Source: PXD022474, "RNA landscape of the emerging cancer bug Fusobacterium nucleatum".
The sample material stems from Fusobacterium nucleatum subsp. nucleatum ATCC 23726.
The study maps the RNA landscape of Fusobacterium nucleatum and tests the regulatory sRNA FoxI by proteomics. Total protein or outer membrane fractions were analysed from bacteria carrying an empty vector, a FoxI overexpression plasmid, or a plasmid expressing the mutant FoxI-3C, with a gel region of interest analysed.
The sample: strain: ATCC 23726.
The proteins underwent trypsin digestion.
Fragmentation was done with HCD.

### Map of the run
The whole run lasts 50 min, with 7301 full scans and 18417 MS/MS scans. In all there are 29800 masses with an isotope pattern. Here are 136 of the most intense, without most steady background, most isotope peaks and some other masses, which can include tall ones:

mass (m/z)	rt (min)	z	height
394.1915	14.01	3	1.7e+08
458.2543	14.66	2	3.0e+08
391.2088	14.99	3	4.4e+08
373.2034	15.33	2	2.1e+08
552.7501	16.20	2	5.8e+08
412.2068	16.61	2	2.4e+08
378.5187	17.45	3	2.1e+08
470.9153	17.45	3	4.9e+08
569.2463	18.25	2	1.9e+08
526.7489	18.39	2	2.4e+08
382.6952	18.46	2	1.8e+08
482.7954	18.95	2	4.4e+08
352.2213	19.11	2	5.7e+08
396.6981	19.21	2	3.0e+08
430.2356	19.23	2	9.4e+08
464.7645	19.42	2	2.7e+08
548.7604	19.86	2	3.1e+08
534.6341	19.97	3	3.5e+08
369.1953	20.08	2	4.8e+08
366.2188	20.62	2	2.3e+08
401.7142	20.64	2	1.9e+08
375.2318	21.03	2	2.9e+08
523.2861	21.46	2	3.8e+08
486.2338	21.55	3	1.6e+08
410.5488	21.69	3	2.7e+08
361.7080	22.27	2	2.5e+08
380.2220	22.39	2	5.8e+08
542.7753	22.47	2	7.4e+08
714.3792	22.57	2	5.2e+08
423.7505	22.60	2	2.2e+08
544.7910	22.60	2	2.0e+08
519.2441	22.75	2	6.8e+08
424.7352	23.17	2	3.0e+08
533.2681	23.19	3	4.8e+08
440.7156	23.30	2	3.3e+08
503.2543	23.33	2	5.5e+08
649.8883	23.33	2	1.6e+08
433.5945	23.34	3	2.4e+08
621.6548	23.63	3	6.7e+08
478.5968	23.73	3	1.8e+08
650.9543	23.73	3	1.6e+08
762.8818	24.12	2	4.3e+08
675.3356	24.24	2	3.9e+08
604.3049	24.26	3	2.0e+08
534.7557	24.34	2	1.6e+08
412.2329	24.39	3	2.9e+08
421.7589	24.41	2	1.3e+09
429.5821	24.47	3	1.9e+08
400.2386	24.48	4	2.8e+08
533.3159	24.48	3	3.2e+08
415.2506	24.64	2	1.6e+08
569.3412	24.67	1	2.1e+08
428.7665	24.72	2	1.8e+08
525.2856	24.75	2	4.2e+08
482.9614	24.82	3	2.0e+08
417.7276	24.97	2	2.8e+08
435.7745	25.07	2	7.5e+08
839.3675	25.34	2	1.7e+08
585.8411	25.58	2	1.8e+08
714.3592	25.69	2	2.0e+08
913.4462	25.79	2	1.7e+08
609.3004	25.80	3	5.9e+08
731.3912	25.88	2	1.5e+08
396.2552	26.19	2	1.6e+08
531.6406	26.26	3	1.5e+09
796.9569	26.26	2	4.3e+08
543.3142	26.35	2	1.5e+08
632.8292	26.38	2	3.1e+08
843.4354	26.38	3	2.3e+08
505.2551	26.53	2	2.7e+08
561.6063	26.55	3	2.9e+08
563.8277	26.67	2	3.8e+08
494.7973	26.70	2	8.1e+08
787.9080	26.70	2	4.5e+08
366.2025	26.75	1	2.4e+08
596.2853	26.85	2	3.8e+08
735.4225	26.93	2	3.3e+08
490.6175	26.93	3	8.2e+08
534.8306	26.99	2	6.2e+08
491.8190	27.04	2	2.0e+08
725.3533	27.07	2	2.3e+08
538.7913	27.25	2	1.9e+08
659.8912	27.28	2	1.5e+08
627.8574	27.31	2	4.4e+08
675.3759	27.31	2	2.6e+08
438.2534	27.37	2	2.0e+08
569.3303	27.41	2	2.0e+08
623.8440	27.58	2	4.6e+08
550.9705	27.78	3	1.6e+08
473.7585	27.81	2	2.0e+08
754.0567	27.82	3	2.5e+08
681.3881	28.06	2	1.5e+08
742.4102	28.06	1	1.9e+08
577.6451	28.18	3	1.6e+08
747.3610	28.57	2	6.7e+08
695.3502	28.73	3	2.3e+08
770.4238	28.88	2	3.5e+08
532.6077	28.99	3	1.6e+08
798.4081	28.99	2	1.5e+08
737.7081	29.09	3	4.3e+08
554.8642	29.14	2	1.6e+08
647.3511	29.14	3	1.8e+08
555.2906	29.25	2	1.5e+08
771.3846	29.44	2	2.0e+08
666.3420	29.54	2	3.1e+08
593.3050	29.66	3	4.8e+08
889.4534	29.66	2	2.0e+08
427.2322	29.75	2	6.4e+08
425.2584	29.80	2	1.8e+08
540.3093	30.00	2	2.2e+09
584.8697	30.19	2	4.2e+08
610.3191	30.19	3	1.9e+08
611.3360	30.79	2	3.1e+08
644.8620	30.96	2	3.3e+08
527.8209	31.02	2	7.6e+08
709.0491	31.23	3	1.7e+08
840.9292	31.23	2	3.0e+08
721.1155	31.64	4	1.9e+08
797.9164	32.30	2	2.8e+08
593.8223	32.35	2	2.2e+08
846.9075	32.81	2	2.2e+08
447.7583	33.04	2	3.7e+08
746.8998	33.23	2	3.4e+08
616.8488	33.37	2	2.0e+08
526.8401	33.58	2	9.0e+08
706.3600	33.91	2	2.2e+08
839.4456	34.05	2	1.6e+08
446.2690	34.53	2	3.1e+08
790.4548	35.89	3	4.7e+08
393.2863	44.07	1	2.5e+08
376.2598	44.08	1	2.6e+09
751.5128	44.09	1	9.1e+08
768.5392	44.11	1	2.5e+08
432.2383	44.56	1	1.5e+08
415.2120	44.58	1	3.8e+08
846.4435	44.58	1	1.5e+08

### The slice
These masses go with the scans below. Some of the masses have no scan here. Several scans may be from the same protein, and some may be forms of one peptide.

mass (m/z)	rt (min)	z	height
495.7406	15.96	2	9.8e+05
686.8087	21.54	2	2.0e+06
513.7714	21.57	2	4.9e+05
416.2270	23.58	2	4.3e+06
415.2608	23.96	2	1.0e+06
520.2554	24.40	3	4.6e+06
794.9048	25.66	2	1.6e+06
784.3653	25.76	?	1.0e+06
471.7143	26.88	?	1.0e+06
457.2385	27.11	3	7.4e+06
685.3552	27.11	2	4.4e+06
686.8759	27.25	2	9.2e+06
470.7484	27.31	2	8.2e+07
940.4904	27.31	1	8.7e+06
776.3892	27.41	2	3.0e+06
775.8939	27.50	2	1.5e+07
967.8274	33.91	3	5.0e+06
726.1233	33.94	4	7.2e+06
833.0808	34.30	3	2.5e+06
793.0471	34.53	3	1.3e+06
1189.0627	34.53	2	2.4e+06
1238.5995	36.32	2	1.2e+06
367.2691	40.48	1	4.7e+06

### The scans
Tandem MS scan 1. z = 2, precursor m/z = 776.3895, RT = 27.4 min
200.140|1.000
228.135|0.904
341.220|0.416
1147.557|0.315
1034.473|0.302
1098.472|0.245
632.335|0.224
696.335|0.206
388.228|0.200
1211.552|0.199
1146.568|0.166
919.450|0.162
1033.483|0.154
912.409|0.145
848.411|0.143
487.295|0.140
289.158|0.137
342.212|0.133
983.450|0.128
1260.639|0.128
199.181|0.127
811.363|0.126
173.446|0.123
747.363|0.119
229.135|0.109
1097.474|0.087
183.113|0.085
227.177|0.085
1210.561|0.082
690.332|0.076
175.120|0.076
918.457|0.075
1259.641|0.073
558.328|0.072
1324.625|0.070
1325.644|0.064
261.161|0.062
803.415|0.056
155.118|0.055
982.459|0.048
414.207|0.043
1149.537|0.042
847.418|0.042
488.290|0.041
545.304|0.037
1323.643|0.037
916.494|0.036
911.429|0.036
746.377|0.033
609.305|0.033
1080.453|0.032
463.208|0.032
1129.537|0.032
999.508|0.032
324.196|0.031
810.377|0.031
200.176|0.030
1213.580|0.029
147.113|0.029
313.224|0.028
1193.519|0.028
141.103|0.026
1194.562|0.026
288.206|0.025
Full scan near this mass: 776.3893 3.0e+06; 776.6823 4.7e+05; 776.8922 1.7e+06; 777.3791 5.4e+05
Putative IDs:
  NIIIDATN(deam)SSSM(ox)LR 0.99
Matched peaks:
200.140|1.000 a2
228.135|0.904 b2
341.220|0.416 b3
1147.557|0.315 y11-CH4SO
1034.473|0.302 y10-CH4SO
1098.472|0.245 y10
632.335|0.224 y6-CH4SO
696.335|0.206 y6
388.228|0.200 unknown
1211.552|0.199 y11
1146.568|0.166 unknown
919.450|0.162 y9-CH4SO
1033.483|0.154 unknown
912.409|0.145 y8
848.411|0.143 y8-CH4SO
487.295|0.140 unknown
289.158|0.137 unknown
342.212|0.133 unknown
983.450|0.128 y9
1260.639|0.128 y12-CH4SO
199.181|0.127 int II-CO
811.363|0.126 y7
173.446|0.123 unknown
747.363|0.119 y7-CH4SO
229.135|0.109 unknown
1097.474|0.087 unknown
183.113|0.085 unknown
227.177|0.085 int II
1210.561|0.082 unknown
690.332|0.076 unknown
175.120|0.076 y1
918.457|0.075 unknown
1259.641|0.073 unknown
558.328|0.072 unknown
1324.625|0.070 unknown
1325.644|0.064 unknown
261.161|0.062 unknown
803.415|0.056 unknown
155.118|0.055 unknown
982.459|0.048 unknown
414.207|0.043 unknown
1149.537|0.042 unknown
847.418|0.042 unknown
488.290|0.041 unknown
545.304|0.037 y5-CH4SO
1323.643|0.037 unknown
916.494|0.036 unknown
911.429|0.036 unknown
746.377|0.033 unknown
609.305|0.033 y5
1080.453|0.032 y10-H2O
463.208|0.032 unknown
1129.537|0.032 unknown
999.508|0.032 unknown
324.196|0.031 b3-NH3
810.377|0.031 unknown
200.176|0.030 unknown
1213.580|0.029 unknown
147.113|0.029 unknown
313.224|0.028 a3
1193.519|0.028 unknown
141.103|0.026 unknown
1194.562|0.026 unknown
288.206|0.025 y2

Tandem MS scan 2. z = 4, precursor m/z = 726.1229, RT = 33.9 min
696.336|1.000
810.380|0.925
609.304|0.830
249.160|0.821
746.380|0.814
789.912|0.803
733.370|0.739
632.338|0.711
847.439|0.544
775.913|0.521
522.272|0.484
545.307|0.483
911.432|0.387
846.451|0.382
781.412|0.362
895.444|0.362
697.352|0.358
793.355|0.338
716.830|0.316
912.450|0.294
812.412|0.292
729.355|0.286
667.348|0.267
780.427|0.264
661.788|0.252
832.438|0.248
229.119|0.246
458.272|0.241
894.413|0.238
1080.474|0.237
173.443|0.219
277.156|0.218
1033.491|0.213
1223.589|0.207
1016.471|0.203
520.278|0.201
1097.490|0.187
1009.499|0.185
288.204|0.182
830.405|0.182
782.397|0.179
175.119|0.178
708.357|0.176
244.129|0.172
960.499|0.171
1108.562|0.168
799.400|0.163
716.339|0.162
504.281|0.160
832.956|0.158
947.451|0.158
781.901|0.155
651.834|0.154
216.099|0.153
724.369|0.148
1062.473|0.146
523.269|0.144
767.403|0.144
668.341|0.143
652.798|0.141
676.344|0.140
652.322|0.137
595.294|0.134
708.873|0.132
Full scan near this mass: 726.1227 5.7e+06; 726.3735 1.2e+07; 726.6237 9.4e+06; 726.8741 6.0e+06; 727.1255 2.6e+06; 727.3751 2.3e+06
Against scan 1, this peptide measures about 1349.70 Da heavier. Shared peaks include scan 1's y1, y2, y5 and y6.
Putative IDs:
  YIKDFIDNVDKNIIIDATNSSSM(ox)LR 0.99
Matched peaks:
696.336|1.000 y6
810.380|0.925 y7
609.304|0.830 y5
249.160|0.821 a2
746.380|0.814 y7-CH4SO
789.912|0.803 b13²⁺
733.370|0.739 b12²⁺
632.338|0.711 y6-CH4SO
847.439|0.544 unknown
775.913|0.521 unknown
522.272|0.484 y4
545.307|0.483 y5-CH4SO
911.432|0.387 y8
846.451|0.382 b14²⁺
781.412|0.362 unknown
895.444|0.362 b7
697.352|0.358 unknown
793.355|0.338 y7-NH3
716.830|0.316 unknown
912.450|0.294 unknown
812.412|0.292 unknown
729.355|0.286 unknown
667.348|0.267 b5
780.427|0.264 b6
661.788|0.252 unknown
832.438|0.248 unknown
229.119|0.246 int ID
458.272|0.241 y4-CH4SO
894.413|0.238 unknown
1080.474|0.237 y10-NH3
173.443|0.219 unknown
277.156|0.218 b2
1033.491|0.213 y10-CH4SO
1223.589|0.207 b10
1016.471|0.203 unknown
520.278|0.201 b4
1097.490|0.187 y10
1009.499|0.185 b8
288.204|0.182 y2
830.405|0.182 unknown
782.397|0.179 unknown
175.119|0.178 y1
708.357|0.176 unknown
244.129|0.172 int KD
960.499|0.171 b16²⁺
1108.562|0.168 b9
799.400|0.163 unknown
716.339|0.162 unknown
504.281|0.160 int IKDF
832.956|0.158 unknown
947.451|0.158 unknown
781.901|0.155 unknown
651.834|0.154 unknown
216.099|0.153 int TN
724.369|0.148 b12-H2O²⁺
1062.473|0.146 unknown
523.269|0.144 unknown
767.403|0.144 unknown
668.341|0.143 unknown
652.798|0.141 unknown
676.344|0.140 b11²⁺
652.322|0.137 unknown
595.294|0.134 unknown
708.873|0.132 unknown

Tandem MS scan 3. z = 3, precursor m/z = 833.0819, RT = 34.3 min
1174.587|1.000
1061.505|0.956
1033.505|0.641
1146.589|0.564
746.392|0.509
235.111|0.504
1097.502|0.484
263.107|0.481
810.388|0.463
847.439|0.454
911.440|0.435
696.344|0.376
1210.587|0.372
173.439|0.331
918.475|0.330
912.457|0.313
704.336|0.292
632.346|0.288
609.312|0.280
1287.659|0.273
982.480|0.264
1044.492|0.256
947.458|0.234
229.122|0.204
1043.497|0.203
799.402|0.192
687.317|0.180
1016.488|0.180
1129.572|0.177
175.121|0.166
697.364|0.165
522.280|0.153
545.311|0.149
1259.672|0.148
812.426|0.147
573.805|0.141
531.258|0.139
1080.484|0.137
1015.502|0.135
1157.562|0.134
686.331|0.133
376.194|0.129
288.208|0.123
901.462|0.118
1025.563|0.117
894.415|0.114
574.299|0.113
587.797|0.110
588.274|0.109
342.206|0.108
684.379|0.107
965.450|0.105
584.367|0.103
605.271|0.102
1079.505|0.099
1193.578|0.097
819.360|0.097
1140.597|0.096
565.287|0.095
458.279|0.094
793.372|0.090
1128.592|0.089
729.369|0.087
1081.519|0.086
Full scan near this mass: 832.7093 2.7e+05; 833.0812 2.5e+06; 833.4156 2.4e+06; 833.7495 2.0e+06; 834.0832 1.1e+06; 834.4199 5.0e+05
Relative to scan 2, the neutral mass is about 404.24 Da lighter. Shared peaks include scan 2's y1, y2, y4, y5, y6, y7, y8 and y10. Shifted by that mass: that scan's b5 to 263.107 (b2 here), b6 to 376.194 (b3 here), b8 to 605.271 (b5 here), b9 to 704.336 (b6 here), b10 to 819.360 (b7 here).
Putative IDs:
  DFIDNVDKNIIIDATNSSSM(ox)LR 0.99
Matched peaks:
1174.587|1.000 b10
1061.505|0.956 b9
1033.505|0.641 a9
1146.589|0.564 a10
746.392|0.509 y7-CH4SO
235.111|0.504 a2
1097.502|0.484 y10
263.107|0.481 b2
810.388|0.463 y7
847.439|0.454 y8-CH4SO
911.440|0.435 y8
696.344|0.376 y6
1210.587|0.372 y11
173.439|0.331 unknown
918.475|0.330 y9-CH4SO
912.457|0.313 unknown
704.336|0.292 b6
632.346|0.288 y6-CH4SO
609.312|0.280 y5
1287.659|0.273 b11
982.480|0.264 y9
1044.492|0.256 b9-NH3
947.458|0.234 b8
229.122|0.204 int ID
1043.497|0.203 b9-H2O
799.402|0.192 unknown
687.317|0.180 b6-NH3
1016.488|0.180 unknown
1129.572|0.177 unknown
175.121|0.166 y1
697.364|0.165 unknown
522.280|0.153 y4
545.311|0.149 y5-CH4SO
1259.672|0.148 a11
812.426|0.147 unknown
573.805|0.141 unknown
531.258|0.139 b9²⁺
1080.484|0.137 y10-NH3
1015.502|0.135 unknown
1157.562|0.134 b10-NH3
686.331|0.133 b6-H2O
376.194|0.129 b3
288.208|0.123 y2
901.462|0.118 b16²⁺
1025.563|0.117 unknown
894.415|0.114 y8-NH3
574.299|0.113 unknown
587.797|0.110 b10²⁺
588.274|0.109 unknown
342.206|0.108 int IID
684.379|0.107 unknown
965.450|0.105 y9-NH3
584.367|0.103 unknown
605.271|0.102 b5
1079.505|0.099 y10-H2O
1193.578|0.097 y11-NH3
819.360|0.097 b7
1140.597|0.096 unknown
565.287|0.095 unknown
458.279|0.094 y4-CH4SO
793.372|0.090 y7-NH3
1128.592|0.089 unknown
729.369|0.087 unknown
1081.519|0.086 unknown

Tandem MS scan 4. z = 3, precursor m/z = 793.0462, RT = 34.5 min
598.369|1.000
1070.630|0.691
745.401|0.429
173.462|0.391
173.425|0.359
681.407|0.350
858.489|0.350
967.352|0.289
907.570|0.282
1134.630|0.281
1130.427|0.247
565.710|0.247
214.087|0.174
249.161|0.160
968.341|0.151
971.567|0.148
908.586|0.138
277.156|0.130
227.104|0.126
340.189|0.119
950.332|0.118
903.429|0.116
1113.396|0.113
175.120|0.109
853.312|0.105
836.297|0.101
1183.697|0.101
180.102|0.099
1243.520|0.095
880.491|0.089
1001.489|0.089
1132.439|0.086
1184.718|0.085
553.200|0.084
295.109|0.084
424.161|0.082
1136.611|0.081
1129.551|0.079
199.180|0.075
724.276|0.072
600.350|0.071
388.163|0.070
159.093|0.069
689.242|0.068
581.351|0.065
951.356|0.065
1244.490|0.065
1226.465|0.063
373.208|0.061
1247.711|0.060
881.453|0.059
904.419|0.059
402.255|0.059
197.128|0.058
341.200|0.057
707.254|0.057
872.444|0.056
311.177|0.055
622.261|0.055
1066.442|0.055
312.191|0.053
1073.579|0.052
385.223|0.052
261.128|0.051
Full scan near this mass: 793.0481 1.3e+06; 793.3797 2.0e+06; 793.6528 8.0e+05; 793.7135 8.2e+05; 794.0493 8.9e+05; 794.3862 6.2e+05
Putative IDs:
  FM(ox)EEGNENYIYLIM(ox)PVNIR 0.99
Matched peaks:
598.369|1.000 y5
1070.630|0.691 unknown
745.401|0.429 y6
173.462|0.391 unknown
173.425|0.359 unknown
681.407|0.350 y6-CH4SO
858.489|0.350 y7
967.352|0.289 b8
907.570|0.282 y8-CH4SO
1134.630|0.281 y9
1130.427|0.247 b9
565.710|0.247 unknown
214.087|0.174 unknown
249.161|0.160 unknown
968.341|0.151 unknown
971.567|0.148 y8
908.586|0.138 unknown
277.156|0.130 unknown
227.104|0.126 unknown
340.189|0.119 unknown
950.332|0.118 b8-NH3
903.429|0.116 unknown
1113.396|0.113 b9-NH3
175.120|0.109 y1
853.312|0.105 b7
836.297|0.101 unknown
1183.697|0.101 unknown
180.102|0.099 unknown
1243.520|0.095 unknown
880.491|0.089 unknown
1001.489|0.089 unknown
1132.439|0.086 unknown
1184.718|0.085 unknown
553.200|0.084 b4
295.109|0.084 b2
424.161|0.082 b3
1136.611|0.081 unknown
1129.551|0.079 unknown
199.180|0.075 unknown
724.276|0.072 unknown
600.350|0.071 unknown
388.163|0.070 unknown
159.093|0.069 unknown
689.242|0.068 unknown
581.351|0.065 y5-NH3
951.356|0.065 unknown
1244.490|0.065 unknown
1226.465|0.063 b10-NH3
373.208|0.061 y6²⁺
1247.711|0.060 y10
881.453|0.059 unknown
904.419|0.059 unknown
402.255|0.059 unknown
197.128|0.058 unknown
341.200|0.057 unknown
707.254|0.057 unknown
872.444|0.056 unknown
311.177|0.055 unknown
622.261|0.055 unknown
1066.442|0.055 unknown
312.191|0.053 unknown
1073.579|0.052 unknown
385.223|0.052 y3-NH3
261.128|0.051 unknown

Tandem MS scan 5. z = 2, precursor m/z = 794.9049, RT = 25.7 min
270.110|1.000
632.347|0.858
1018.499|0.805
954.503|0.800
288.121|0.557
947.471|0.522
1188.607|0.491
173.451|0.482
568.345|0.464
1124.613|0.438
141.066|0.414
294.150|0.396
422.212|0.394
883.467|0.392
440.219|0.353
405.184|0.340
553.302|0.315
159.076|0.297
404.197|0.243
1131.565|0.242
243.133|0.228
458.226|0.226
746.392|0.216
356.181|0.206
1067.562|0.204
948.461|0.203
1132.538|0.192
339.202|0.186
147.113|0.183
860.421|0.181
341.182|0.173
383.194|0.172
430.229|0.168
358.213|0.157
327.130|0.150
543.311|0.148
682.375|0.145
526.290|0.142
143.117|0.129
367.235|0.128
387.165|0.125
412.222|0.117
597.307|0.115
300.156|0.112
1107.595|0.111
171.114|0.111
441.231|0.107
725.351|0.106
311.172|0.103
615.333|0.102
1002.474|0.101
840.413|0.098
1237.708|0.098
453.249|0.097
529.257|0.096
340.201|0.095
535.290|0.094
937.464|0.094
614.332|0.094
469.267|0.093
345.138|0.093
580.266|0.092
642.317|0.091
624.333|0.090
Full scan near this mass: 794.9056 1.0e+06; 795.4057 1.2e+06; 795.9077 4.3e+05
Putative IDs:
  GTELGIASNNPIQM(ox)K 0.99
Matched peaks:
270.110|1.000 b3-H2O
632.347|0.858 y5
1018.499|0.805 y9
954.503|0.800 y9-CH4SO
288.121|0.557 b3
947.471|0.522 y8
1188.607|0.491 y11
173.451|0.482 unknown
568.345|0.464 y5-CH4SO
1124.613|0.438 y11-CH4SO
141.066|0.414 b2-H2O
294.150|0.396 y2
422.212|0.394 y3
883.467|0.392 y8-CH4SO
440.219|0.353 b5-H2O
405.184|0.340 y3-NH3
553.302|0.315 b6-H2O
159.076|0.297 b2
404.197|0.243 y3-H2O
1131.565|0.242 y10
243.133|0.228 int EL
458.226|0.226 b5
746.392|0.216 y6
356.181|0.206 unknown
1067.562|0.204 unknown
948.461|0.203 unknown
1132.538|0.192 unknown
339.202|0.186 int PIQ
147.113|0.183 y1
860.421|0.181 y7
341.182|0.173 unknown
383.194|0.172 b4-H2O
430.229|0.168 a5
358.213|0.157 unknown
327.130|0.150 unknown
543.311|0.148 unknown
682.375|0.145 unknown
526.290|0.142 unknown
143.117|0.129 int LG-CO
367.235|0.128 unknown
387.165|0.125 int ASNN
412.222|0.117 unknown
597.307|0.115 unknown
300.156|0.112 int ELG
1107.595|0.111 unknown
171.114|0.111 int LG
441.231|0.107 unknown
725.351|0.106 unknown
311.172|0.103 unknown
615.333|0.102 unknown
1002.474|0.101 unknown
840.413|0.098 unknown
1237.708|0.098 unknown
453.249|0.097 int NPIQ
529.257|0.096 unknown
340.201|0.095 unknown
535.290|0.094 y4
937.464|0.094 unknown
614.332|0.094 unknown
469.267|0.093 unknown
345.138|0.093 unknown
580.266|0.092 unknown
642.317|0.091 unknown
624.333|0.090 b7-H2O

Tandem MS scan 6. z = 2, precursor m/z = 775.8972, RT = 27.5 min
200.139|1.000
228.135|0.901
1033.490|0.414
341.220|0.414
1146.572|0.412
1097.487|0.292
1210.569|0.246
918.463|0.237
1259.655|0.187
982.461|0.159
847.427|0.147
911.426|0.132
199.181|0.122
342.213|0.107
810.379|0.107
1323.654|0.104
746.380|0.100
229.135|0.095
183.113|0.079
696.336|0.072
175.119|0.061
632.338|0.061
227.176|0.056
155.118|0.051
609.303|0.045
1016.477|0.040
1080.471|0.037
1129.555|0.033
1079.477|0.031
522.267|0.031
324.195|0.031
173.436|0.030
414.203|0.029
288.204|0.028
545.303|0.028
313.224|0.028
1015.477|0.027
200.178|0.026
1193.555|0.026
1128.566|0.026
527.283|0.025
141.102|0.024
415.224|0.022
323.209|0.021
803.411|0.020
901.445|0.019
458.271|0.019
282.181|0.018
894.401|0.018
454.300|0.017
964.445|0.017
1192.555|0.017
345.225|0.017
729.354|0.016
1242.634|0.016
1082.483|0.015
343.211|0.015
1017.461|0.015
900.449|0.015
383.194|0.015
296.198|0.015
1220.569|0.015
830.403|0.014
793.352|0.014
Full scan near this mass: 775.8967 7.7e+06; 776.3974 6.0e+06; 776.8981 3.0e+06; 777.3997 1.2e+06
Against scan 1, this peptide measures about 0.98 Da lighter. Shared peaks include that scan's b2, b3, y1, y2, y5 and y6. Moved by the same mass: that scan's y7 to 810.379, y8 to 911.426, y9 to 982.461, y10 to 1097.487, y11 to 1210.569.
Putative IDs:
  NIIIDATNSSSM(ox)LR 0.99
Matched peaks:
200.139|1.000 a2
228.135|0.901 b2
1033.490|0.414 y10-CH4SO
341.220|0.414 b3
1146.572|0.412 y11-CH4SO
1097.487|0.292 y10
1210.569|0.246 y11
918.463|0.237 y9-CH4SO
1259.655|0.187 y12-CH4SO
982.461|0.159 y9
847.427|0.147 y8-CH4SO
911.426|0.132 y8
199.181|0.122 int II-CO
342.213|0.107 unknown
810.379|0.107 y7
1323.654|0.104 y12
746.380|0.100 y7-CH4SO
229.135|0.095 unknown
183.113|0.079 unknown
696.336|0.072 y6
175.119|0.061 y1
632.338|0.061 y6-CH4SO
227.176|0.056 int II
155.118|0.051 unknown
609.303|0.045 y5
1016.477|0.040 unknown
1080.471|0.037 y10-NH3
1129.555|0.033 unknown
1079.477|0.031 y10-H2O
522.267|0.031 y4
324.195|0.031 b3-NH3
173.436|0.030 unknown
414.203|0.029 unknown
288.204|0.028 y2
545.303|0.028 y5-CH4SO
313.224|0.028 a3
1015.477|0.027 unknown
200.178|0.026 unknown
1193.555|0.026 y11-NH3
1128.566|0.026 unknown
527.283|0.025 unknown
141.102|0.024 unknown
415.224|0.022 unknown
323.209|0.021 b3-H2O
803.411|0.020 unknown
901.445|0.019 unknown
458.271|0.019 y4-CH4SO
282.181|0.018 unknown
894.401|0.018 y8-NH3
454.300|0.017 b4
964.445|0.017 y9-H2O
1192.555|0.017 y11-H2O
345.225|0.017 unknown
729.354|0.016 unknown
1242.634|0.016 unknown
1082.483|0.015 unknown
343.211|0.015 unknown
1017.461|0.015 unknown
900.449|0.015 unknown
383.194|0.015 unknown
296.198|0.015 unknown
1220.569|0.015 unknown
830.403|0.014 unknown
793.352|0.014 y7-NH3

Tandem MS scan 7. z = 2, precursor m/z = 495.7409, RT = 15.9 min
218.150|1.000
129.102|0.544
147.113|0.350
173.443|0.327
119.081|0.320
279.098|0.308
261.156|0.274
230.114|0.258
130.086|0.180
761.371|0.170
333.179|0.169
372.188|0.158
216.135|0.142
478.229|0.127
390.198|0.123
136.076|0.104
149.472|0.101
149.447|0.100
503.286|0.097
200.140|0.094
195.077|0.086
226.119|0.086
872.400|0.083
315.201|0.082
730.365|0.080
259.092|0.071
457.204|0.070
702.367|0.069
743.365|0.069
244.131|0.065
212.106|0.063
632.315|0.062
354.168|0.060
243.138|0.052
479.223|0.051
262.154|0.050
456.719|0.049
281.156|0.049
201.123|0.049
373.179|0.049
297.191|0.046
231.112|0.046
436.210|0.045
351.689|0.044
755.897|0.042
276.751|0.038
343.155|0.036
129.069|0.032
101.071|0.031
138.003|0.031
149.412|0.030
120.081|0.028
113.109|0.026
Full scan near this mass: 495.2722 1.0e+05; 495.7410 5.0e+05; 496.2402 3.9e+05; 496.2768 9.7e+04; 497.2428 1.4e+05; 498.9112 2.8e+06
Putative IDs:
  TQEEIENK 0.99
Matched peaks:
218.150|1.000 unknown
129.102|0.544 y1-H2O
147.113|0.350 y1
173.443|0.327 unknown
119.081|0.320 unknown
279.098|0.308 unknown
261.156|0.274 y2
230.114|0.258 b2
130.086|0.180 y1-NH3
761.371|0.170 y6
333.179|0.169 unknown
372.188|0.158 y3-H2O
216.135|0.142 unknown
478.229|0.127 unknown
390.198|0.123 y3
136.076|0.104 unknown
149.472|0.101 unknown
149.447|0.100 unknown
503.286|0.097 y4
200.140|0.094 unknown
195.077|0.086 unknown
226.119|0.086 unknown
872.400|0.083 y7-NH3
315.201|0.082 unknown
730.365|0.080 unknown
259.092|0.071 unknown
457.204|0.070 unknown
702.367|0.069 unknown
743.365|0.069 y6-H2O
244.131|0.065 y2-NH3
212.106|0.063 b2-H2O
632.315|0.062 unknown
354.168|0.060 unknown
243.138|0.052 y4-H2O²⁺
479.223|0.051 unknown
262.154|0.050 unknown
456.719|0.049 unknown
281.156|0.049 unknown
201.123|0.049 unknown
373.179|0.049 unknown
297.191|0.046 unknown
231.112|0.046 unknown
436.210|0.045 y7-H2O²⁺
351.689|0.044 unknown
755.897|0.042 unknown
276.751|0.038 unknown
343.155|0.036 unknown
129.069|0.032 unknown
101.071|0.031 Q immonium
138.003|0.031 unknown
149.412|0.030 unknown
120.081|0.028 unknown
113.109|0.026 unknown

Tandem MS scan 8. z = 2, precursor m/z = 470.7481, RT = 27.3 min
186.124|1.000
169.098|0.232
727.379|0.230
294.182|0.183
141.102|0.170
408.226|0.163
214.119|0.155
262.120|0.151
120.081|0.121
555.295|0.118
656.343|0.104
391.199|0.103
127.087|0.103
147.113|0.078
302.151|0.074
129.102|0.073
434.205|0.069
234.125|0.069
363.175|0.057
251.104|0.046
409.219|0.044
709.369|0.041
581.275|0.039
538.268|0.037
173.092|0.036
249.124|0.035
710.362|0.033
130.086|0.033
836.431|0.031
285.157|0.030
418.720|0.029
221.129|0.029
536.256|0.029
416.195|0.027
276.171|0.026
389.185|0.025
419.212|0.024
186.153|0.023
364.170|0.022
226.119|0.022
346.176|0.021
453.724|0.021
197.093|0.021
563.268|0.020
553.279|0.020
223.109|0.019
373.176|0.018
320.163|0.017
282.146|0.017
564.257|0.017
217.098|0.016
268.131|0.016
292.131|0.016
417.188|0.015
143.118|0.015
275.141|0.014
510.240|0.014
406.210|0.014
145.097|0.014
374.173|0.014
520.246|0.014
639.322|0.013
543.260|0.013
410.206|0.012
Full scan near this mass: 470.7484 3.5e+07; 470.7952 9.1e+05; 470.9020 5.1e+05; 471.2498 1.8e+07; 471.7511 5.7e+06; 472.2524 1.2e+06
Putative IDs:
  NVATFNFK 0.99
Matched peaks:
186.124|1.000 a2
169.098|0.232 unknown
727.379|0.230 y6
294.182|0.183 y2
141.102|0.170 unknown
408.226|0.163 y3
214.119|0.155 b2
262.120|0.151 int FN
120.081|0.121 F immonium
555.295|0.118 y4
656.343|0.104 y5
391.199|0.103 y3-NH3
127.087|0.103 unknown
147.113|0.078 y1
302.151|0.074 unknown
129.102|0.073 y1-H2O
434.205|0.069 int ATFN
234.125|0.069 int FN-CO
363.175|0.057 unknown
251.104|0.046 unknown
409.219|0.044 unknown
709.369|0.041 y6-H2O
581.275|0.039 unknown
538.268|0.037 y4-NH3
173.092|0.036 int AT
249.124|0.035 int TF
710.362|0.033 unknown
130.086|0.033 y1-NH3
836.431|0.031 unknown
285.157|0.030 b3
418.720|0.029 unknown
221.129|0.029 int TF-CO
536.256|0.029 unknown
416.195|0.027 unknown
276.171|0.026 y2-H2O
389.185|0.025 unknown
419.212|0.024 unknown
186.153|0.023 unknown
364.170|0.022 unknown
226.119|0.022 unknown
346.176|0.021 unknown
453.724|0.021 unknown
197.093|0.021 b2-NH3
563.268|0.020 unknown
553.279|0.020 unknown
223.109|0.019 unknown
373.176|0.018 unknown
320.163|0.017 y5-NH3²⁺
282.146|0.017 unknown
564.257|0.017 unknown
217.098|0.016 unknown
268.131|0.016 b3-NH3
292.131|0.016 unknown
417.188|0.015 unknown
143.118|0.015 unknown
275.141|0.014 unknown
510.240|0.014 int TFNF
406.210|0.014 unknown
145.097|0.014 int AT-CO
374.173|0.014 unknown
520.246|0.014 unknown
639.322|0.013 y5-NH3
543.260|0.013 unknown
410.206|0.012 unknown

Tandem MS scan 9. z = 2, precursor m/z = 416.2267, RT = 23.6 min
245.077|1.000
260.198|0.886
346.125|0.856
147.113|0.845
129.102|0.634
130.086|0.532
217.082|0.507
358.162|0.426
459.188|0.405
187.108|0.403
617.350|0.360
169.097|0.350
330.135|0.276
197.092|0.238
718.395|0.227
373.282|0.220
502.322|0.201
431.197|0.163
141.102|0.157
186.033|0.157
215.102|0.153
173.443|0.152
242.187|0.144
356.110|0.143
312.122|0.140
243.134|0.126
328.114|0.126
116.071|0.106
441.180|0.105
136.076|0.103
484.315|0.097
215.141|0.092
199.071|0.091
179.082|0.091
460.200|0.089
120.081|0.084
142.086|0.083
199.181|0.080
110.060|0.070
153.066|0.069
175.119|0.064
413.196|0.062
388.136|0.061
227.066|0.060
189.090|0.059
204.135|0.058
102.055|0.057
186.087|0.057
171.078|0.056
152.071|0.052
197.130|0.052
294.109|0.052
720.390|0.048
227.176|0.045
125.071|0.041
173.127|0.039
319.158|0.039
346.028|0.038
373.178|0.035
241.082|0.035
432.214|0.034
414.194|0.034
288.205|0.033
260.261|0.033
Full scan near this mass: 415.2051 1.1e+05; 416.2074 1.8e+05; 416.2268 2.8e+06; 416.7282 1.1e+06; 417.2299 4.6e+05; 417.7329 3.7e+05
Putative IDs:
  DVDEIIK 0.80
Matched peaks:
245.077|1.000 unknown
260.198|0.886 y2
346.125|0.856 unknown
147.113|0.845 y1
129.102|0.634 y1-H2O
130.086|0.532 y1-NH3
217.082|0.507 unknown
358.162|0.426 int DEI
459.188|0.405 unknown
187.108|0.403 a2
617.350|0.360 y5
169.097|0.350 unknown
330.135|0.276 b3
197.092|0.238 b2-H2O
718.395|0.227 unknown
373.282|0.220 y3
502.322|0.201 y4
431.197|0.163 unknown
141.102|0.157 unknown
186.033|0.157 unknown
215.102|0.153 b2
173.443|0.152 unknown
242.187|0.144 y2-H2O
356.110|0.143 unknown
312.122|0.140 b3-H2O
243.134|0.126 unknown
328.114|0.126 unknown
116.071|0.106 unknown
441.180|0.105 unknown
136.076|0.103 unknown
484.315|0.097 y4-H2O
215.141|0.092 unknown
199.071|0.091 unknown
179.082|0.091 unknown
460.200|0.089 unknown
120.081|0.084 unknown
142.086|0.083 unknown
199.181|0.080 unknown
110.060|0.070 unknown
153.066|0.069 unknown
175.119|0.064 unknown
413.196|0.062 unknown
388.136|0.061 unknown
227.066|0.060 unknown
189.090|0.059 unknown
204.135|0.058 unknown
102.055|0.057 E immonium
186.087|0.057 unknown
171.078|0.056 unknown
152.071|0.052 unknown
197.130|0.052 unknown
294.109|0.052 unknown
720.390|0.048 unknown
227.176|0.045 unknown
125.071|0.041 unknown
173.127|0.039 unknown
319.158|0.039 unknown
346.028|0.038 unknown
373.178|0.035 unknown
241.082|0.035 unknown
432.214|0.034 unknown
414.194|0.034 unknown
288.205|0.033 unknown
260.261|0.033 unknown

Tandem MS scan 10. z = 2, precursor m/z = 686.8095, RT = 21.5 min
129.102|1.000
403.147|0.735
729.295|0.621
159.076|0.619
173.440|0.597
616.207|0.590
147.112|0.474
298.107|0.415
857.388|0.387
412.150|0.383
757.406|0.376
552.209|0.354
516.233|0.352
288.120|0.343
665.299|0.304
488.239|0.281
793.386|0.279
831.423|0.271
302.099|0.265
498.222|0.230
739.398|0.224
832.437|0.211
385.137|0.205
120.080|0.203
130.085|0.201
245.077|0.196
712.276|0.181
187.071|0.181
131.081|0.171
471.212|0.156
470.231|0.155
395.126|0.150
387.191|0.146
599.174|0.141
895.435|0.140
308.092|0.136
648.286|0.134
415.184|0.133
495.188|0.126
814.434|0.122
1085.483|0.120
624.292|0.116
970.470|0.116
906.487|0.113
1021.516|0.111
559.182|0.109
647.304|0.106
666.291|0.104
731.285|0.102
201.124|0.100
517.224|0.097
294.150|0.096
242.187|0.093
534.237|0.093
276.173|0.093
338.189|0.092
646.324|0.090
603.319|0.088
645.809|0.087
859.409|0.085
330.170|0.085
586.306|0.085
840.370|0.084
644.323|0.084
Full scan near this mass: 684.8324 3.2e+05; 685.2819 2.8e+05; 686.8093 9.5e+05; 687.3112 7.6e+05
Putative IDs:
  TGEDLKLGM(ox)NC(triox)K 0.90
Matched peaks:
129.102|1.000 y1-H2O
403.147|0.735 b4
729.295|0.621 y6
159.076|0.619 b2
173.440|0.597 unknown
616.207|0.590 y5
147.112|0.474 y1
298.107|0.415 y2
857.388|0.387 y7
412.150|0.383 y3
757.406|0.376 b7
552.209|0.354 y5-CH4SO
516.233|0.352 b5
288.120|0.343 b3
665.299|0.304 unknown
488.239|0.281 a5
793.386|0.279 y7-CH4SO
831.423|0.271 unknown
302.099|0.265 int GED
498.222|0.230 b5-H2O
739.398|0.224 b7-H2O
832.437|0.211 unknown
385.137|0.205 b4-H2O
120.080|0.203 unknown
130.085|0.201 y1-NH3
245.077|0.196 int ED
712.276|0.181 y6-NH3
187.071|0.181 int GE
131.081|0.171 a2
471.212|0.156 unknown
470.231|0.155 unknown
395.126|0.150 y3-NH3
387.191|0.146 unknown
599.174|0.141 y5-NH3
895.435|0.140 unknown
308.092|0.136 unknown
648.286|0.134 unknown
415.184|0.133 int GEDL
495.188|0.126 y4-CH4SO
814.434|0.122 b8
1085.483|0.120 y9
624.292|0.116 unknown
970.470|0.116 y8
906.487|0.113 unknown
1021.516|0.111 unknown
559.182|0.109 y4
647.304|0.106 unknown
666.291|0.104 unknown
731.285|0.102 unknown
201.124|0.100 unknown
517.224|0.097 unknown
294.150|0.096 unknown
242.187|0.093 int LK
534.237|0.093 y9-H2O²⁺
276.173|0.093 unknown
338.189|0.092 unknown
646.324|0.090 unknown
603.319|0.088 unknown
645.809|0.087 unknown
859.409|0.085 unknown
330.170|0.085 unknown
586.306|0.085 unknown
840.370|0.084 y7-NH3
644.323|0.084 b6

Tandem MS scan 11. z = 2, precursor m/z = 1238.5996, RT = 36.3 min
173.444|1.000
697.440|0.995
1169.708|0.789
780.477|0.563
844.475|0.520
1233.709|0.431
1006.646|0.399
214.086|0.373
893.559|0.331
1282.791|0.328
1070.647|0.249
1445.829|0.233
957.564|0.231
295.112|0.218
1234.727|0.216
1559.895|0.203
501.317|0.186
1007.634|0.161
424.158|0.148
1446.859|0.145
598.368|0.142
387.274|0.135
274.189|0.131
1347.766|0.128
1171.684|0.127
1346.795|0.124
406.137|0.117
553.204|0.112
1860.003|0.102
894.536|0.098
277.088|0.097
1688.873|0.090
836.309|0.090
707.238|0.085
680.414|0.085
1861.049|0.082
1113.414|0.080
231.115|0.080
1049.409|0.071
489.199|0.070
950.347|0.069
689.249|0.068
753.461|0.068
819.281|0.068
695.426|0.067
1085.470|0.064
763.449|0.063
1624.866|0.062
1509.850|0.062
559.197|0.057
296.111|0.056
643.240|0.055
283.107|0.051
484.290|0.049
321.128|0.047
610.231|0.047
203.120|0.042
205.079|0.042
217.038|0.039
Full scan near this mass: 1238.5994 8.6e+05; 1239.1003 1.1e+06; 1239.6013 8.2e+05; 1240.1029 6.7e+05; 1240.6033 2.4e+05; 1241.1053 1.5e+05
Against scan 4, the neutral mass is about 99.07 Da heavier. Shared peaks include that scan's b2, b3 and b4. Shifted by that mass: scan 4's y1 to 274.189 (y2 here), y5 to 697.440 (y6 here), y6 to 844.475 (y7 here), y7 to 957.564 (y8 here), y8 to 1070.647 (y9 here).
Putative IDs:
  FM(ox)EEGNENYIYLIM(ox)PVNIRV 0.99
Matched peaks:
173.444|1.000 unknown
697.440|0.995 y6
1169.708|0.789 y10-CH4SO
780.477|0.563 y7-CH4SO
844.475|0.520 y7
1233.709|0.431 y10
1006.646|0.399 y9-CH4SO
214.086|0.373 unknown
893.559|0.331 y8-CH4SO
1282.791|0.328 y11-CH4SO
1070.647|0.249 y9
1445.829|0.233 unknown
957.564|0.231 y8
295.112|0.218 b2
1234.727|0.216 unknown
1559.895|0.203 y13-CH4SO
501.317|0.186 y4
1007.634|0.161 unknown
424.158|0.148 b3
1446.859|0.145 unknown
598.368|0.142 unknown
387.274|0.135 y3
274.189|0.131 y2
1347.766|0.128 unknown
1171.684|0.127 unknown
1346.795|0.124 y11
406.137|0.117 unknown
553.204|0.112 b4
1860.003|0.102 y16-CH4SO
894.536|0.098 unknown
277.088|0.097 unknown
1688.873|0.090 unknown
836.309|0.090 unknown
707.238|0.085 b6-NH3
680.414|0.085 y6-NH3
1861.049|0.082 unknown
1113.414|0.080 unknown
231.115|0.080 b2-CH4SO
1049.409|0.071 unknown
489.199|0.070 b4-CH4SO
950.347|0.069 unknown
689.249|0.068 unknown
753.461|0.068 unknown
819.281|0.068 unknown
695.426|0.067 unknown
1085.470|0.064 unknown
763.449|0.063 unknown
1624.866|0.062 unknown
1509.850|0.062 y12
559.197|0.057 unknown
296.111|0.056 unknown
643.240|0.055 unknown
283.107|0.051 unknown
484.290|0.049 y4-NH3
321.128|0.047 unknown
610.231|0.047 unknown
203.120|0.042 unknown
205.079|0.042 unknown
217.038|0.039 unknown

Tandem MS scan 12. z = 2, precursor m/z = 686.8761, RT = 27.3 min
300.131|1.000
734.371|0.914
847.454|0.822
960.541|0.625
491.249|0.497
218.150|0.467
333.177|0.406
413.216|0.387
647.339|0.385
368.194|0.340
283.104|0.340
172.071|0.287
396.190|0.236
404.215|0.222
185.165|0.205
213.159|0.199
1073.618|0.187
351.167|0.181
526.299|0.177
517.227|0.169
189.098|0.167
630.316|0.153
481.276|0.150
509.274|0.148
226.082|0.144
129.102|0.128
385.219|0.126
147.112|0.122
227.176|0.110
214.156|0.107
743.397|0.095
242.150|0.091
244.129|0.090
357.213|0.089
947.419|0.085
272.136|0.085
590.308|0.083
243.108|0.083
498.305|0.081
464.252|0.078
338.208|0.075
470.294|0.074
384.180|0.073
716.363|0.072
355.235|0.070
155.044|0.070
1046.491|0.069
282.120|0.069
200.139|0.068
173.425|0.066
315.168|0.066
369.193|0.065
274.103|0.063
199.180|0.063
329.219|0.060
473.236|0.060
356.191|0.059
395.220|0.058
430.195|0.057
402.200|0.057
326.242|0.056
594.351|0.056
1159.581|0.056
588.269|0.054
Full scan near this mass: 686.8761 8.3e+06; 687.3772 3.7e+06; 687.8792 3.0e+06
Putative IDs:
  GNQLLISGVSAN(deam)AK 0.99
Matched peaks:
300.131|1.000 b3
734.371|0.914 y8
847.454|0.822 y9
960.541|0.625 y10
491.249|0.497 y5
218.150|0.467 y2
333.177|0.406 y3
413.216|0.387 b4
647.339|0.385 y7
368.194|0.340 unknown
283.104|0.340 b3-NH3
172.071|0.287 b2
396.190|0.236 b4-NH3
404.215|0.222 y4
185.165|0.205 unknown
213.159|0.199 unknown
1073.618|0.187 y11
351.167|0.181 unknown
526.299|0.177 b5
517.227|0.169 unknown
189.098|0.167 unknown
630.316|0.153 y7-NH3
481.276|0.150 unknown
509.274|0.148 b5-NH3
226.082|0.144 unknown
129.102|0.128 y1-H2O
385.219|0.126 a4
147.112|0.122 y1
227.176|0.110 int LL
214.156|0.107 int QL-CO
743.397|0.095 unknown
242.150|0.091 int QL
244.129|0.090 int SGV
357.213|0.089 int ISGV
947.419|0.085 unknown
272.136|0.085 a3
590.308|0.083 y6
243.108|0.083 int NQ
498.305|0.081 a5
464.252|0.078 unknown
338.208|0.075 unknown
470.294|0.074 unknown
384.180|0.073 unknown
716.363|0.072 y8-H2O
355.235|0.070 int QLL
155.044|0.070 b2-NH3
1046.491|0.069 unknown
282.120|0.069 b3-H2O
200.139|0.068 y2-H2O
173.425|0.066 unknown
315.168|0.066 y7-H2O²⁺
369.193|0.065 unknown
274.103|0.063 int SAN(deam)
199.180|0.063 int LL-CO
329.219|0.060 unknown
473.236|0.060 y5-H2O
356.191|0.059 int NQL
395.220|0.058 unknown
430.195|0.057 unknown
402.200|0.057 unknown
326.242|0.056 unknown
594.351|0.056 unknown
1159.581|0.056 unknown
588.269|0.054 unknown

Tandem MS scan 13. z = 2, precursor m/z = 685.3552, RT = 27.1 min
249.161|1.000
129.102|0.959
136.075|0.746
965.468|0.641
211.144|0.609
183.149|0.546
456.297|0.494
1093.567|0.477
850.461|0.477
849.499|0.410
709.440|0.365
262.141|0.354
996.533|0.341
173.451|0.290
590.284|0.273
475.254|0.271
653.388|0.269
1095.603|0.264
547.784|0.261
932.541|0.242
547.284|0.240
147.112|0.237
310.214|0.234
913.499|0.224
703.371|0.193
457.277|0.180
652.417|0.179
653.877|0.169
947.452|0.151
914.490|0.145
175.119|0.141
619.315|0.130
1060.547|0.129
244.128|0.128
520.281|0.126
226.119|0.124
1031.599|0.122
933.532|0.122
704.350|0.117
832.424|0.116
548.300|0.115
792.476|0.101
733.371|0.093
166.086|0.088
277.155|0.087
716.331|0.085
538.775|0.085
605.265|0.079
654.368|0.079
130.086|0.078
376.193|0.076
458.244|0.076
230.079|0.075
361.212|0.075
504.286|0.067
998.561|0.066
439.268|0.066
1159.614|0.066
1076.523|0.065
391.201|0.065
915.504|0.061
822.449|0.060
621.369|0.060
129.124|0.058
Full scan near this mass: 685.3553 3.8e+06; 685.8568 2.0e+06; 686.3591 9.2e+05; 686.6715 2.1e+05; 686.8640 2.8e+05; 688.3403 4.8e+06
Putative IDs:
  YIKDFIDNVDK 0.99
Matched peaks:
249.161|1.000 a2
129.102|0.959 y1-H2O
136.075|0.746 Y immonium
965.468|0.641 y8
211.144|0.609 unknown
183.149|0.546 unknown
456.297|0.494 unknown
1093.567|0.477 y9
850.461|0.477 unknown
849.499|0.410 unknown
709.440|0.365 unknown
262.141|0.354 y2
996.533|0.341 unknown
173.451|0.290 unknown
590.284|0.273 y5
475.254|0.271 y4
653.388|0.269 unknown
1095.603|0.264 unknown
547.784|0.261 y9²⁺ 13C
932.541|0.242 unknown
547.284|0.240 y9²⁺
147.112|0.237 y1
310.214|0.234 unknown
913.499|0.224 unknown
703.371|0.193 y6
457.277|0.180 unknown
652.417|0.179 unknown
653.877|0.169 unknown
947.452|0.151 y8-H2O
914.490|0.145 unknown
175.119|0.141 unknown
619.315|0.130 unknown
1060.547|0.129 unknown
244.128|0.128 y2-H2O
520.281|0.126 b4
226.119|0.124 unknown
1031.599|0.122 unknown
933.532|0.122 unknown
704.350|0.117 unknown
832.424|0.116 y7-H2O
548.300|0.115 unknown
792.476|0.101 unknown
733.371|0.093 unknown
166.086|0.088 unknown
277.155|0.087 b2
716.331|0.085 unknown
538.775|0.085 y9-NH3²⁺
605.265|0.079 unknown
654.368|0.079 unknown
130.086|0.078 y1-NH3
376.193|0.076 unknown
458.244|0.076 unknown
230.079|0.075 unknown
361.212|0.075 y3
504.286|0.067 int IKDF
998.561|0.066 unknown
439.268|0.066 unknown
1159.614|0.066 unknown
1076.523|0.065 y9-NH3
391.201|0.065 int KDF
915.504|0.061 unknown
822.449|0.060 unknown
621.369|0.060 unknown
129.124|0.058 unknown

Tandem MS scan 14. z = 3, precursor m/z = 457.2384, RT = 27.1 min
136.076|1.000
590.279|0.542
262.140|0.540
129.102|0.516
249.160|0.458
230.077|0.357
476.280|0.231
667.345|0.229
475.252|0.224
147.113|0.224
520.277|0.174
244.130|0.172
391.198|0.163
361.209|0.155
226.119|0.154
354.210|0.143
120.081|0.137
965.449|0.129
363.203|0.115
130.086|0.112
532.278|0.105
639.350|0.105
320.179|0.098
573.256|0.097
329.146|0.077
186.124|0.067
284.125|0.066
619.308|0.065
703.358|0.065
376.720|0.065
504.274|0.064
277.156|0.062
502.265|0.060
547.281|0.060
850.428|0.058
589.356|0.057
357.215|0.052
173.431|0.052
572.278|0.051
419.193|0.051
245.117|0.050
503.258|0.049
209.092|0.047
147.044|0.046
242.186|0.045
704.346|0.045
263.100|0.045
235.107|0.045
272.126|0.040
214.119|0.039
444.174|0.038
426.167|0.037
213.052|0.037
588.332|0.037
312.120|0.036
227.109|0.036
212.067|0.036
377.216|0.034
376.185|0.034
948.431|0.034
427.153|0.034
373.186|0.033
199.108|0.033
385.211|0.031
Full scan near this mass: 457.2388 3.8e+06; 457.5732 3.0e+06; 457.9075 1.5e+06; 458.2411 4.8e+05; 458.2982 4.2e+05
The same neutral mass as scan 13, in a different charge state and at about the same time. The peaks in common include that scan's y1, y2, y3, y4, y5, y6, y8 and y9²⁺.
Putative IDs:
  YIKDFIDNVDK 0.99
Matched peaks:
136.076|1.000 Y immonium
590.279|0.542 y5
262.140|0.540 y2
129.102|0.516 y1-H2O
249.160|0.458 a2
230.077|0.357 int DN
476.280|0.231 unknown
667.345|0.229 b5
475.252|0.224 y4
147.113|0.224 y1
520.277|0.174 b4
244.130|0.172 y2-H2O
391.198|0.163 int KDF
361.209|0.155 y3
226.119|0.154 unknown
354.210|0.143 unknown
120.081|0.137 F immonium
965.449|0.129 y8
363.203|0.115 unknown
130.086|0.112 y1-NH3
532.278|0.105 unknown
639.350|0.105 a5
320.179|0.098 unknown
573.256|0.097 y5-NH3
329.146|0.077 int DNV
186.124|0.067 int NV-CO
284.125|0.066 unknown
619.308|0.065 unknown
703.358|0.065 y6
376.720|0.065 unknown
504.274|0.064 unknown
277.156|0.062 b2
502.265|0.060 b4-H2O
547.281|0.060 y9²⁺
850.428|0.058 y7
589.356|0.057 unknown
357.215|0.052 int IKD
173.431|0.052 unknown
572.278|0.051 unknown
419.193|0.051 unknown
245.117|0.050 unknown
503.258|0.049 unknown
209.092|0.047 unknown
147.044|0.046 unknown
242.186|0.045 int IK
704.346|0.045 unknown
263.100|0.045 unknown
235.107|0.045 unknown
272.126|0.040 unknown
214.119|0.039 int NV
444.174|0.038 int DNVD
426.167|0.037 unknown
213.052|0.037 unknown
588.332|0.037 unknown
312.120|0.036 unknown
227.109|0.036 unknown
212.067|0.036 unknown
377.216|0.034 unknown
376.185|0.034 int DFI
948.431|0.034 y8-NH3
427.153|0.034 unknown
373.186|0.033 unknown
199.108|0.033 unknown
385.211|0.031 unknown

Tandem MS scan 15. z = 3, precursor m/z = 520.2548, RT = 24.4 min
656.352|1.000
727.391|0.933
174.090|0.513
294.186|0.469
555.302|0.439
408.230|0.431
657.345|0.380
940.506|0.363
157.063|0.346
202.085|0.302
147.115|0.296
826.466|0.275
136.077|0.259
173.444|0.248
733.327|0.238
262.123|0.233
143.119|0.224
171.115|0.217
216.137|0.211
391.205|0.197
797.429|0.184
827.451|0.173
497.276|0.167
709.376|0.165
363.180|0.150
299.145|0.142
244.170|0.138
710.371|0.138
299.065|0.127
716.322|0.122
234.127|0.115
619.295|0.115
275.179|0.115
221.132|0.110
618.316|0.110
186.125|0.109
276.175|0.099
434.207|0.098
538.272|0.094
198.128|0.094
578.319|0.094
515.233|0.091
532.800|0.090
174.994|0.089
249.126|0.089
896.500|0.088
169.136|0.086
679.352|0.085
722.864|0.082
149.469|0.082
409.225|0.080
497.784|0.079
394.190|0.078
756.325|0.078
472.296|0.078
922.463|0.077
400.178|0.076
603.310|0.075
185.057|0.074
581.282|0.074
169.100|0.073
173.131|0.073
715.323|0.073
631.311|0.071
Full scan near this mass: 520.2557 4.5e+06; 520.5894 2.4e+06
Relative to scan 8, this peptide measures about 618.26 Da heavier. The peaks in common include scan 8's y1, y2, y3, y4, y5 and y6.
Putative IDs:
  NSSDSKNVATFNFK 0.99
Matched peaks:
656.352|1.000 y5
727.391|0.933 y6
174.090|0.513 a2
294.186|0.469 y2
555.302|0.439 y4
408.230|0.431 y3
657.345|0.380 unknown
940.506|0.363 y8
157.063|0.346 unknown
202.085|0.302 b2
147.115|0.296 y1
826.466|0.275 y7
136.077|0.259 unknown
173.444|0.248 unknown
733.327|0.238 b7
262.123|0.233 int FN
143.119|0.224 int VA-CO
171.115|0.217 int VA
216.137|0.211 int SK
391.205|0.197 y3-NH3
797.429|0.184 unknown
827.451|0.173 unknown
497.276|0.167 unknown
709.376|0.165 y6-H2O
363.180|0.150 unknown
299.145|0.142 unknown
244.170|0.138 unknown
710.371|0.138 y6-NH3
299.065|0.127 unknown
716.322|0.122 unknown
234.127|0.115 int FN-CO
619.295|0.115 unknown
275.179|0.115 unknown
221.132|0.110 int TF-CO
618.316|0.110 unknown
186.125|0.109 unknown
276.175|0.099 y2-H2O
434.207|0.098 unknown
538.272|0.094 y4-NH3
198.128|0.094 int SK-H2O
578.319|0.094 y10²⁺
515.233|0.091 unknown
532.800|0.090 unknown
174.994|0.089 unknown
249.126|0.089 int TF
896.500|0.088 unknown
169.136|0.086 unknown
679.352|0.085 y12²⁺
722.864|0.082 y13²⁺
149.469|0.082 unknown
409.225|0.080 unknown
497.784|0.079 unknown
394.190|0.078 unknown
756.325|0.078 unknown
472.296|0.078 unknown
922.463|0.077 unknown
400.178|0.076 unknown
603.310|0.075 unknown
185.057|0.074 b2-NH3
581.282|0.074 unknown
169.100|0.073 unknown
173.131|0.073 unknown
715.323|0.073 unknown
631.311|0.071 unknown

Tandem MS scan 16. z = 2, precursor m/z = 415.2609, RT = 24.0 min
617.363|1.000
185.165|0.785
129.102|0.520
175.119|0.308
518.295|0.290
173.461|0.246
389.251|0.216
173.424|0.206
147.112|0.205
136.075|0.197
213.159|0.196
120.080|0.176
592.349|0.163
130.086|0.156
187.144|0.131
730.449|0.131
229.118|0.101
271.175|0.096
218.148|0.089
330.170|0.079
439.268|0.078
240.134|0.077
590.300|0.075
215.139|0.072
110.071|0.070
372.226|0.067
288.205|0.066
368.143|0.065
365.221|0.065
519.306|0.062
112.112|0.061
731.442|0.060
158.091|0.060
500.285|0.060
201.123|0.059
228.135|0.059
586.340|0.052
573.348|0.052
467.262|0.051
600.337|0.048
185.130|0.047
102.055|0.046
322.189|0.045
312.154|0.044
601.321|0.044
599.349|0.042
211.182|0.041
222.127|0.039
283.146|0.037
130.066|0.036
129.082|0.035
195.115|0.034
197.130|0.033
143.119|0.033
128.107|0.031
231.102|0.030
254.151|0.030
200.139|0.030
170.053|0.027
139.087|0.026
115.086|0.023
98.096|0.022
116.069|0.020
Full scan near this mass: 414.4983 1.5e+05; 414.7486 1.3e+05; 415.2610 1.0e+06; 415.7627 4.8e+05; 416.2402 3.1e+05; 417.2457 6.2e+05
Putative IDs:
  VIVETIR 0.99
Matched peaks:
617.363|1.000 y5
185.165|0.785 a2
129.102|0.520 unknown
175.119|0.308 y1
518.295|0.290 y4
173.461|0.246 unknown
389.251|0.216 y3
173.424|0.206 unknown
147.112|0.205 unknown
136.075|0.197 unknown
213.159|0.196 b2
120.080|0.176 unknown
592.349|0.163 unknown
130.086|0.156 unknown
187.144|0.131 int TI-CO
730.449|0.131 y6
229.118|0.101 int VE
271.175|0.096 y2-NH3
218.148|0.089 unknown
330.170|0.079 unknown
439.268|0.078 unknown
240.134|0.077 unknown
590.300|0.075 unknown
215.139|0.072 int TI
110.071|0.070 unknown
372.226|0.067 y3-NH3
288.205|0.066 y2
368.143|0.065 unknown
365.221|0.065 unknown
519.306|0.062 unknown
112.112|0.061 unknown
731.442|0.060 unknown
158.091|0.060 y1-NH3
500.285|0.060 y4-H2O
201.123|0.059 int VE-CO
228.135|0.059 unknown
586.340|0.052 unknown
573.348|0.052 unknown
467.262|0.051 unknown
600.337|0.048 y5-NH3
185.130|0.047 unknown
102.055|0.046 E immonium
322.189|0.045 unknown
312.154|0.044 unknown
601.321|0.044 unknown
599.349|0.042 y5-H2O
211.182|0.041 unknown
222.127|0.039 unknown
283.146|0.037 unknown
130.066|0.036 unknown
129.082|0.035 unknown
195.115|0.034 unknown
197.130|0.033 int TI-H2O
143.119|0.033 unknown
128.107|0.031 unknown
231.102|0.030 unknown
254.151|0.030 unknown
200.139|0.030 unknown
170.053|0.027 unknown
139.087|0.026 unknown
115.086|0.023 unknown
98.096|0.022 unknown
116.069|0.020 unknown

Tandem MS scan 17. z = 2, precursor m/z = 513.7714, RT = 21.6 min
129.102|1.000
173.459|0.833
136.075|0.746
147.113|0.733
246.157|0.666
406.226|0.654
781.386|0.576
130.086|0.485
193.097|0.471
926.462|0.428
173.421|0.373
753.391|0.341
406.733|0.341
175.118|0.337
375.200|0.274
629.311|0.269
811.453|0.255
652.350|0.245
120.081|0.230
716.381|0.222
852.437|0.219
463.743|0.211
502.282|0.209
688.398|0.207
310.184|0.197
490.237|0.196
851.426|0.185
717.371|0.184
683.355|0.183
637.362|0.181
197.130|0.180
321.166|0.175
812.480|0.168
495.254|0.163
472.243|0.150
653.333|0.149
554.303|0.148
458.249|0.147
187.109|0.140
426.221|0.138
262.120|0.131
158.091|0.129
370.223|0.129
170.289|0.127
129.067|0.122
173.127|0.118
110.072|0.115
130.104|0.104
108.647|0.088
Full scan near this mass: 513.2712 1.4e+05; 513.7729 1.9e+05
Putative IDs:
  (pyro)-QIGVRDEAR 0.30
Matched peaks:
129.102|1.000 unknown
173.459|0.833 unknown
136.075|0.746 unknown
147.113|0.733 unknown
246.157|0.666 y2
406.226|0.654 unknown
781.386|0.576 b7
130.086|0.485 unknown
193.097|0.471 unknown
926.462|0.428 unknown
173.421|0.373 unknown
753.391|0.341 a7
406.733|0.341 unknown
175.118|0.337 y1
375.200|0.274 y3
629.311|0.269 y5-NH3
811.453|0.255 unknown
652.350|0.245 b6
120.081|0.230 unknown
716.381|0.222 unknown
852.437|0.219 b8
463.743|0.211 unknown
502.282|0.209 unknown
688.398|0.207 unknown
310.184|0.197 unknown
490.237|0.196 unknown
851.426|0.185 unknown
717.371|0.184 unknown
683.355|0.183 unknown
637.362|0.181 unknown
197.130|0.180 a2
321.166|0.175 unknown
812.480|0.168 unknown
495.254|0.163 unknown
472.243|0.150 unknown
653.333|0.149 unknown
554.303|0.148 unknown
458.249|0.147 y8²⁺
187.109|0.140 unknown
426.221|0.138 unknown
262.120|0.131 unknown
158.091|0.129 y1-NH3
370.223|0.129 unknown
170.289|0.127 unknown
129.067|0.122 unknown
173.127|0.118 unknown
110.072|0.115 unknown
130.104|0.104 unknown
108.647|0.088 unknown

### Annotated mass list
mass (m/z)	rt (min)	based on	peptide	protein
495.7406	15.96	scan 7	TQEEIENK	yaaT
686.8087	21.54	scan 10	TGEDLKLGM(ox)NC(triox)K	dnaN
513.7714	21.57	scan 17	(pyro)-QIGVRDEAR (only a guess)	yaaT, if the peptide is right
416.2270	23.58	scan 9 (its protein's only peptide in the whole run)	DVDEIIK (uncertain)	Restriction endonuclease subunit R (A0A323TXY6), if the peptide is right (rests on one peptide)
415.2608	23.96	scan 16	VIVETIR	yaaT
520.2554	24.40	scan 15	NSSDSKNVATFNFK	dnaN
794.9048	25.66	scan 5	GTELGIASNNPIQM(ox)K	yaaT
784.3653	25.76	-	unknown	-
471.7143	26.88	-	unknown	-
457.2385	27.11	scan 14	YIKDFIDNVDK	dnaN
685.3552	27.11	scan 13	YIKDFIDNVDK	dnaN
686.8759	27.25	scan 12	GNQLLISGVSAN(deam)AK	dnaN
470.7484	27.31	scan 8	NVATFNFK	dnaN
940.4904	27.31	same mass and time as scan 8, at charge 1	NVATFNFK	dnaN
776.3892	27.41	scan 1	NIIIDATN(deam)SSSM(ox)LR	dnaN
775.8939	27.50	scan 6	NIIIDATNSSSM(ox)LR	dnaN
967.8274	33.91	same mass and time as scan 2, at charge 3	YIKDFIDNVDKNIIIDATNSSSM(ox)LR	dnaN
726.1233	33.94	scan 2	YIKDFIDNVDKNIIIDATNSSSM(ox)LR	dnaN
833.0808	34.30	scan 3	DFIDNVDKNIIIDATNSSSM(ox)LR	dnaN
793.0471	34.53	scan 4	FM(ox)EEGNENYIYLIM(ox)PVNIR	dnaN
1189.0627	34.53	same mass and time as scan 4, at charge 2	FM(ox)EEGNENYIYLIM(ox)PVNIR	dnaN
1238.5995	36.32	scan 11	FM(ox)EEGNENYIYLIM(ox)PVNIRV	dnaN
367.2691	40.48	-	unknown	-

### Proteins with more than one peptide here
- Scans 1, 2, 3, 4, 6, 8, 10, 11, 12, 13, 14 and 15: 10 peptides of DNA polymerase III, beta subunit (dnaN, D5RAM5). These scans cover residues 271-298 and 308-364 of its 364 residues.
- Scans 5, 7 and 16: 3 peptides of PSP1 C-terminal domain protein (yaaT, D5REE9). These scans cover residues 54-75 and 300-307 of its 312 residues. Scan 17 may belong here too.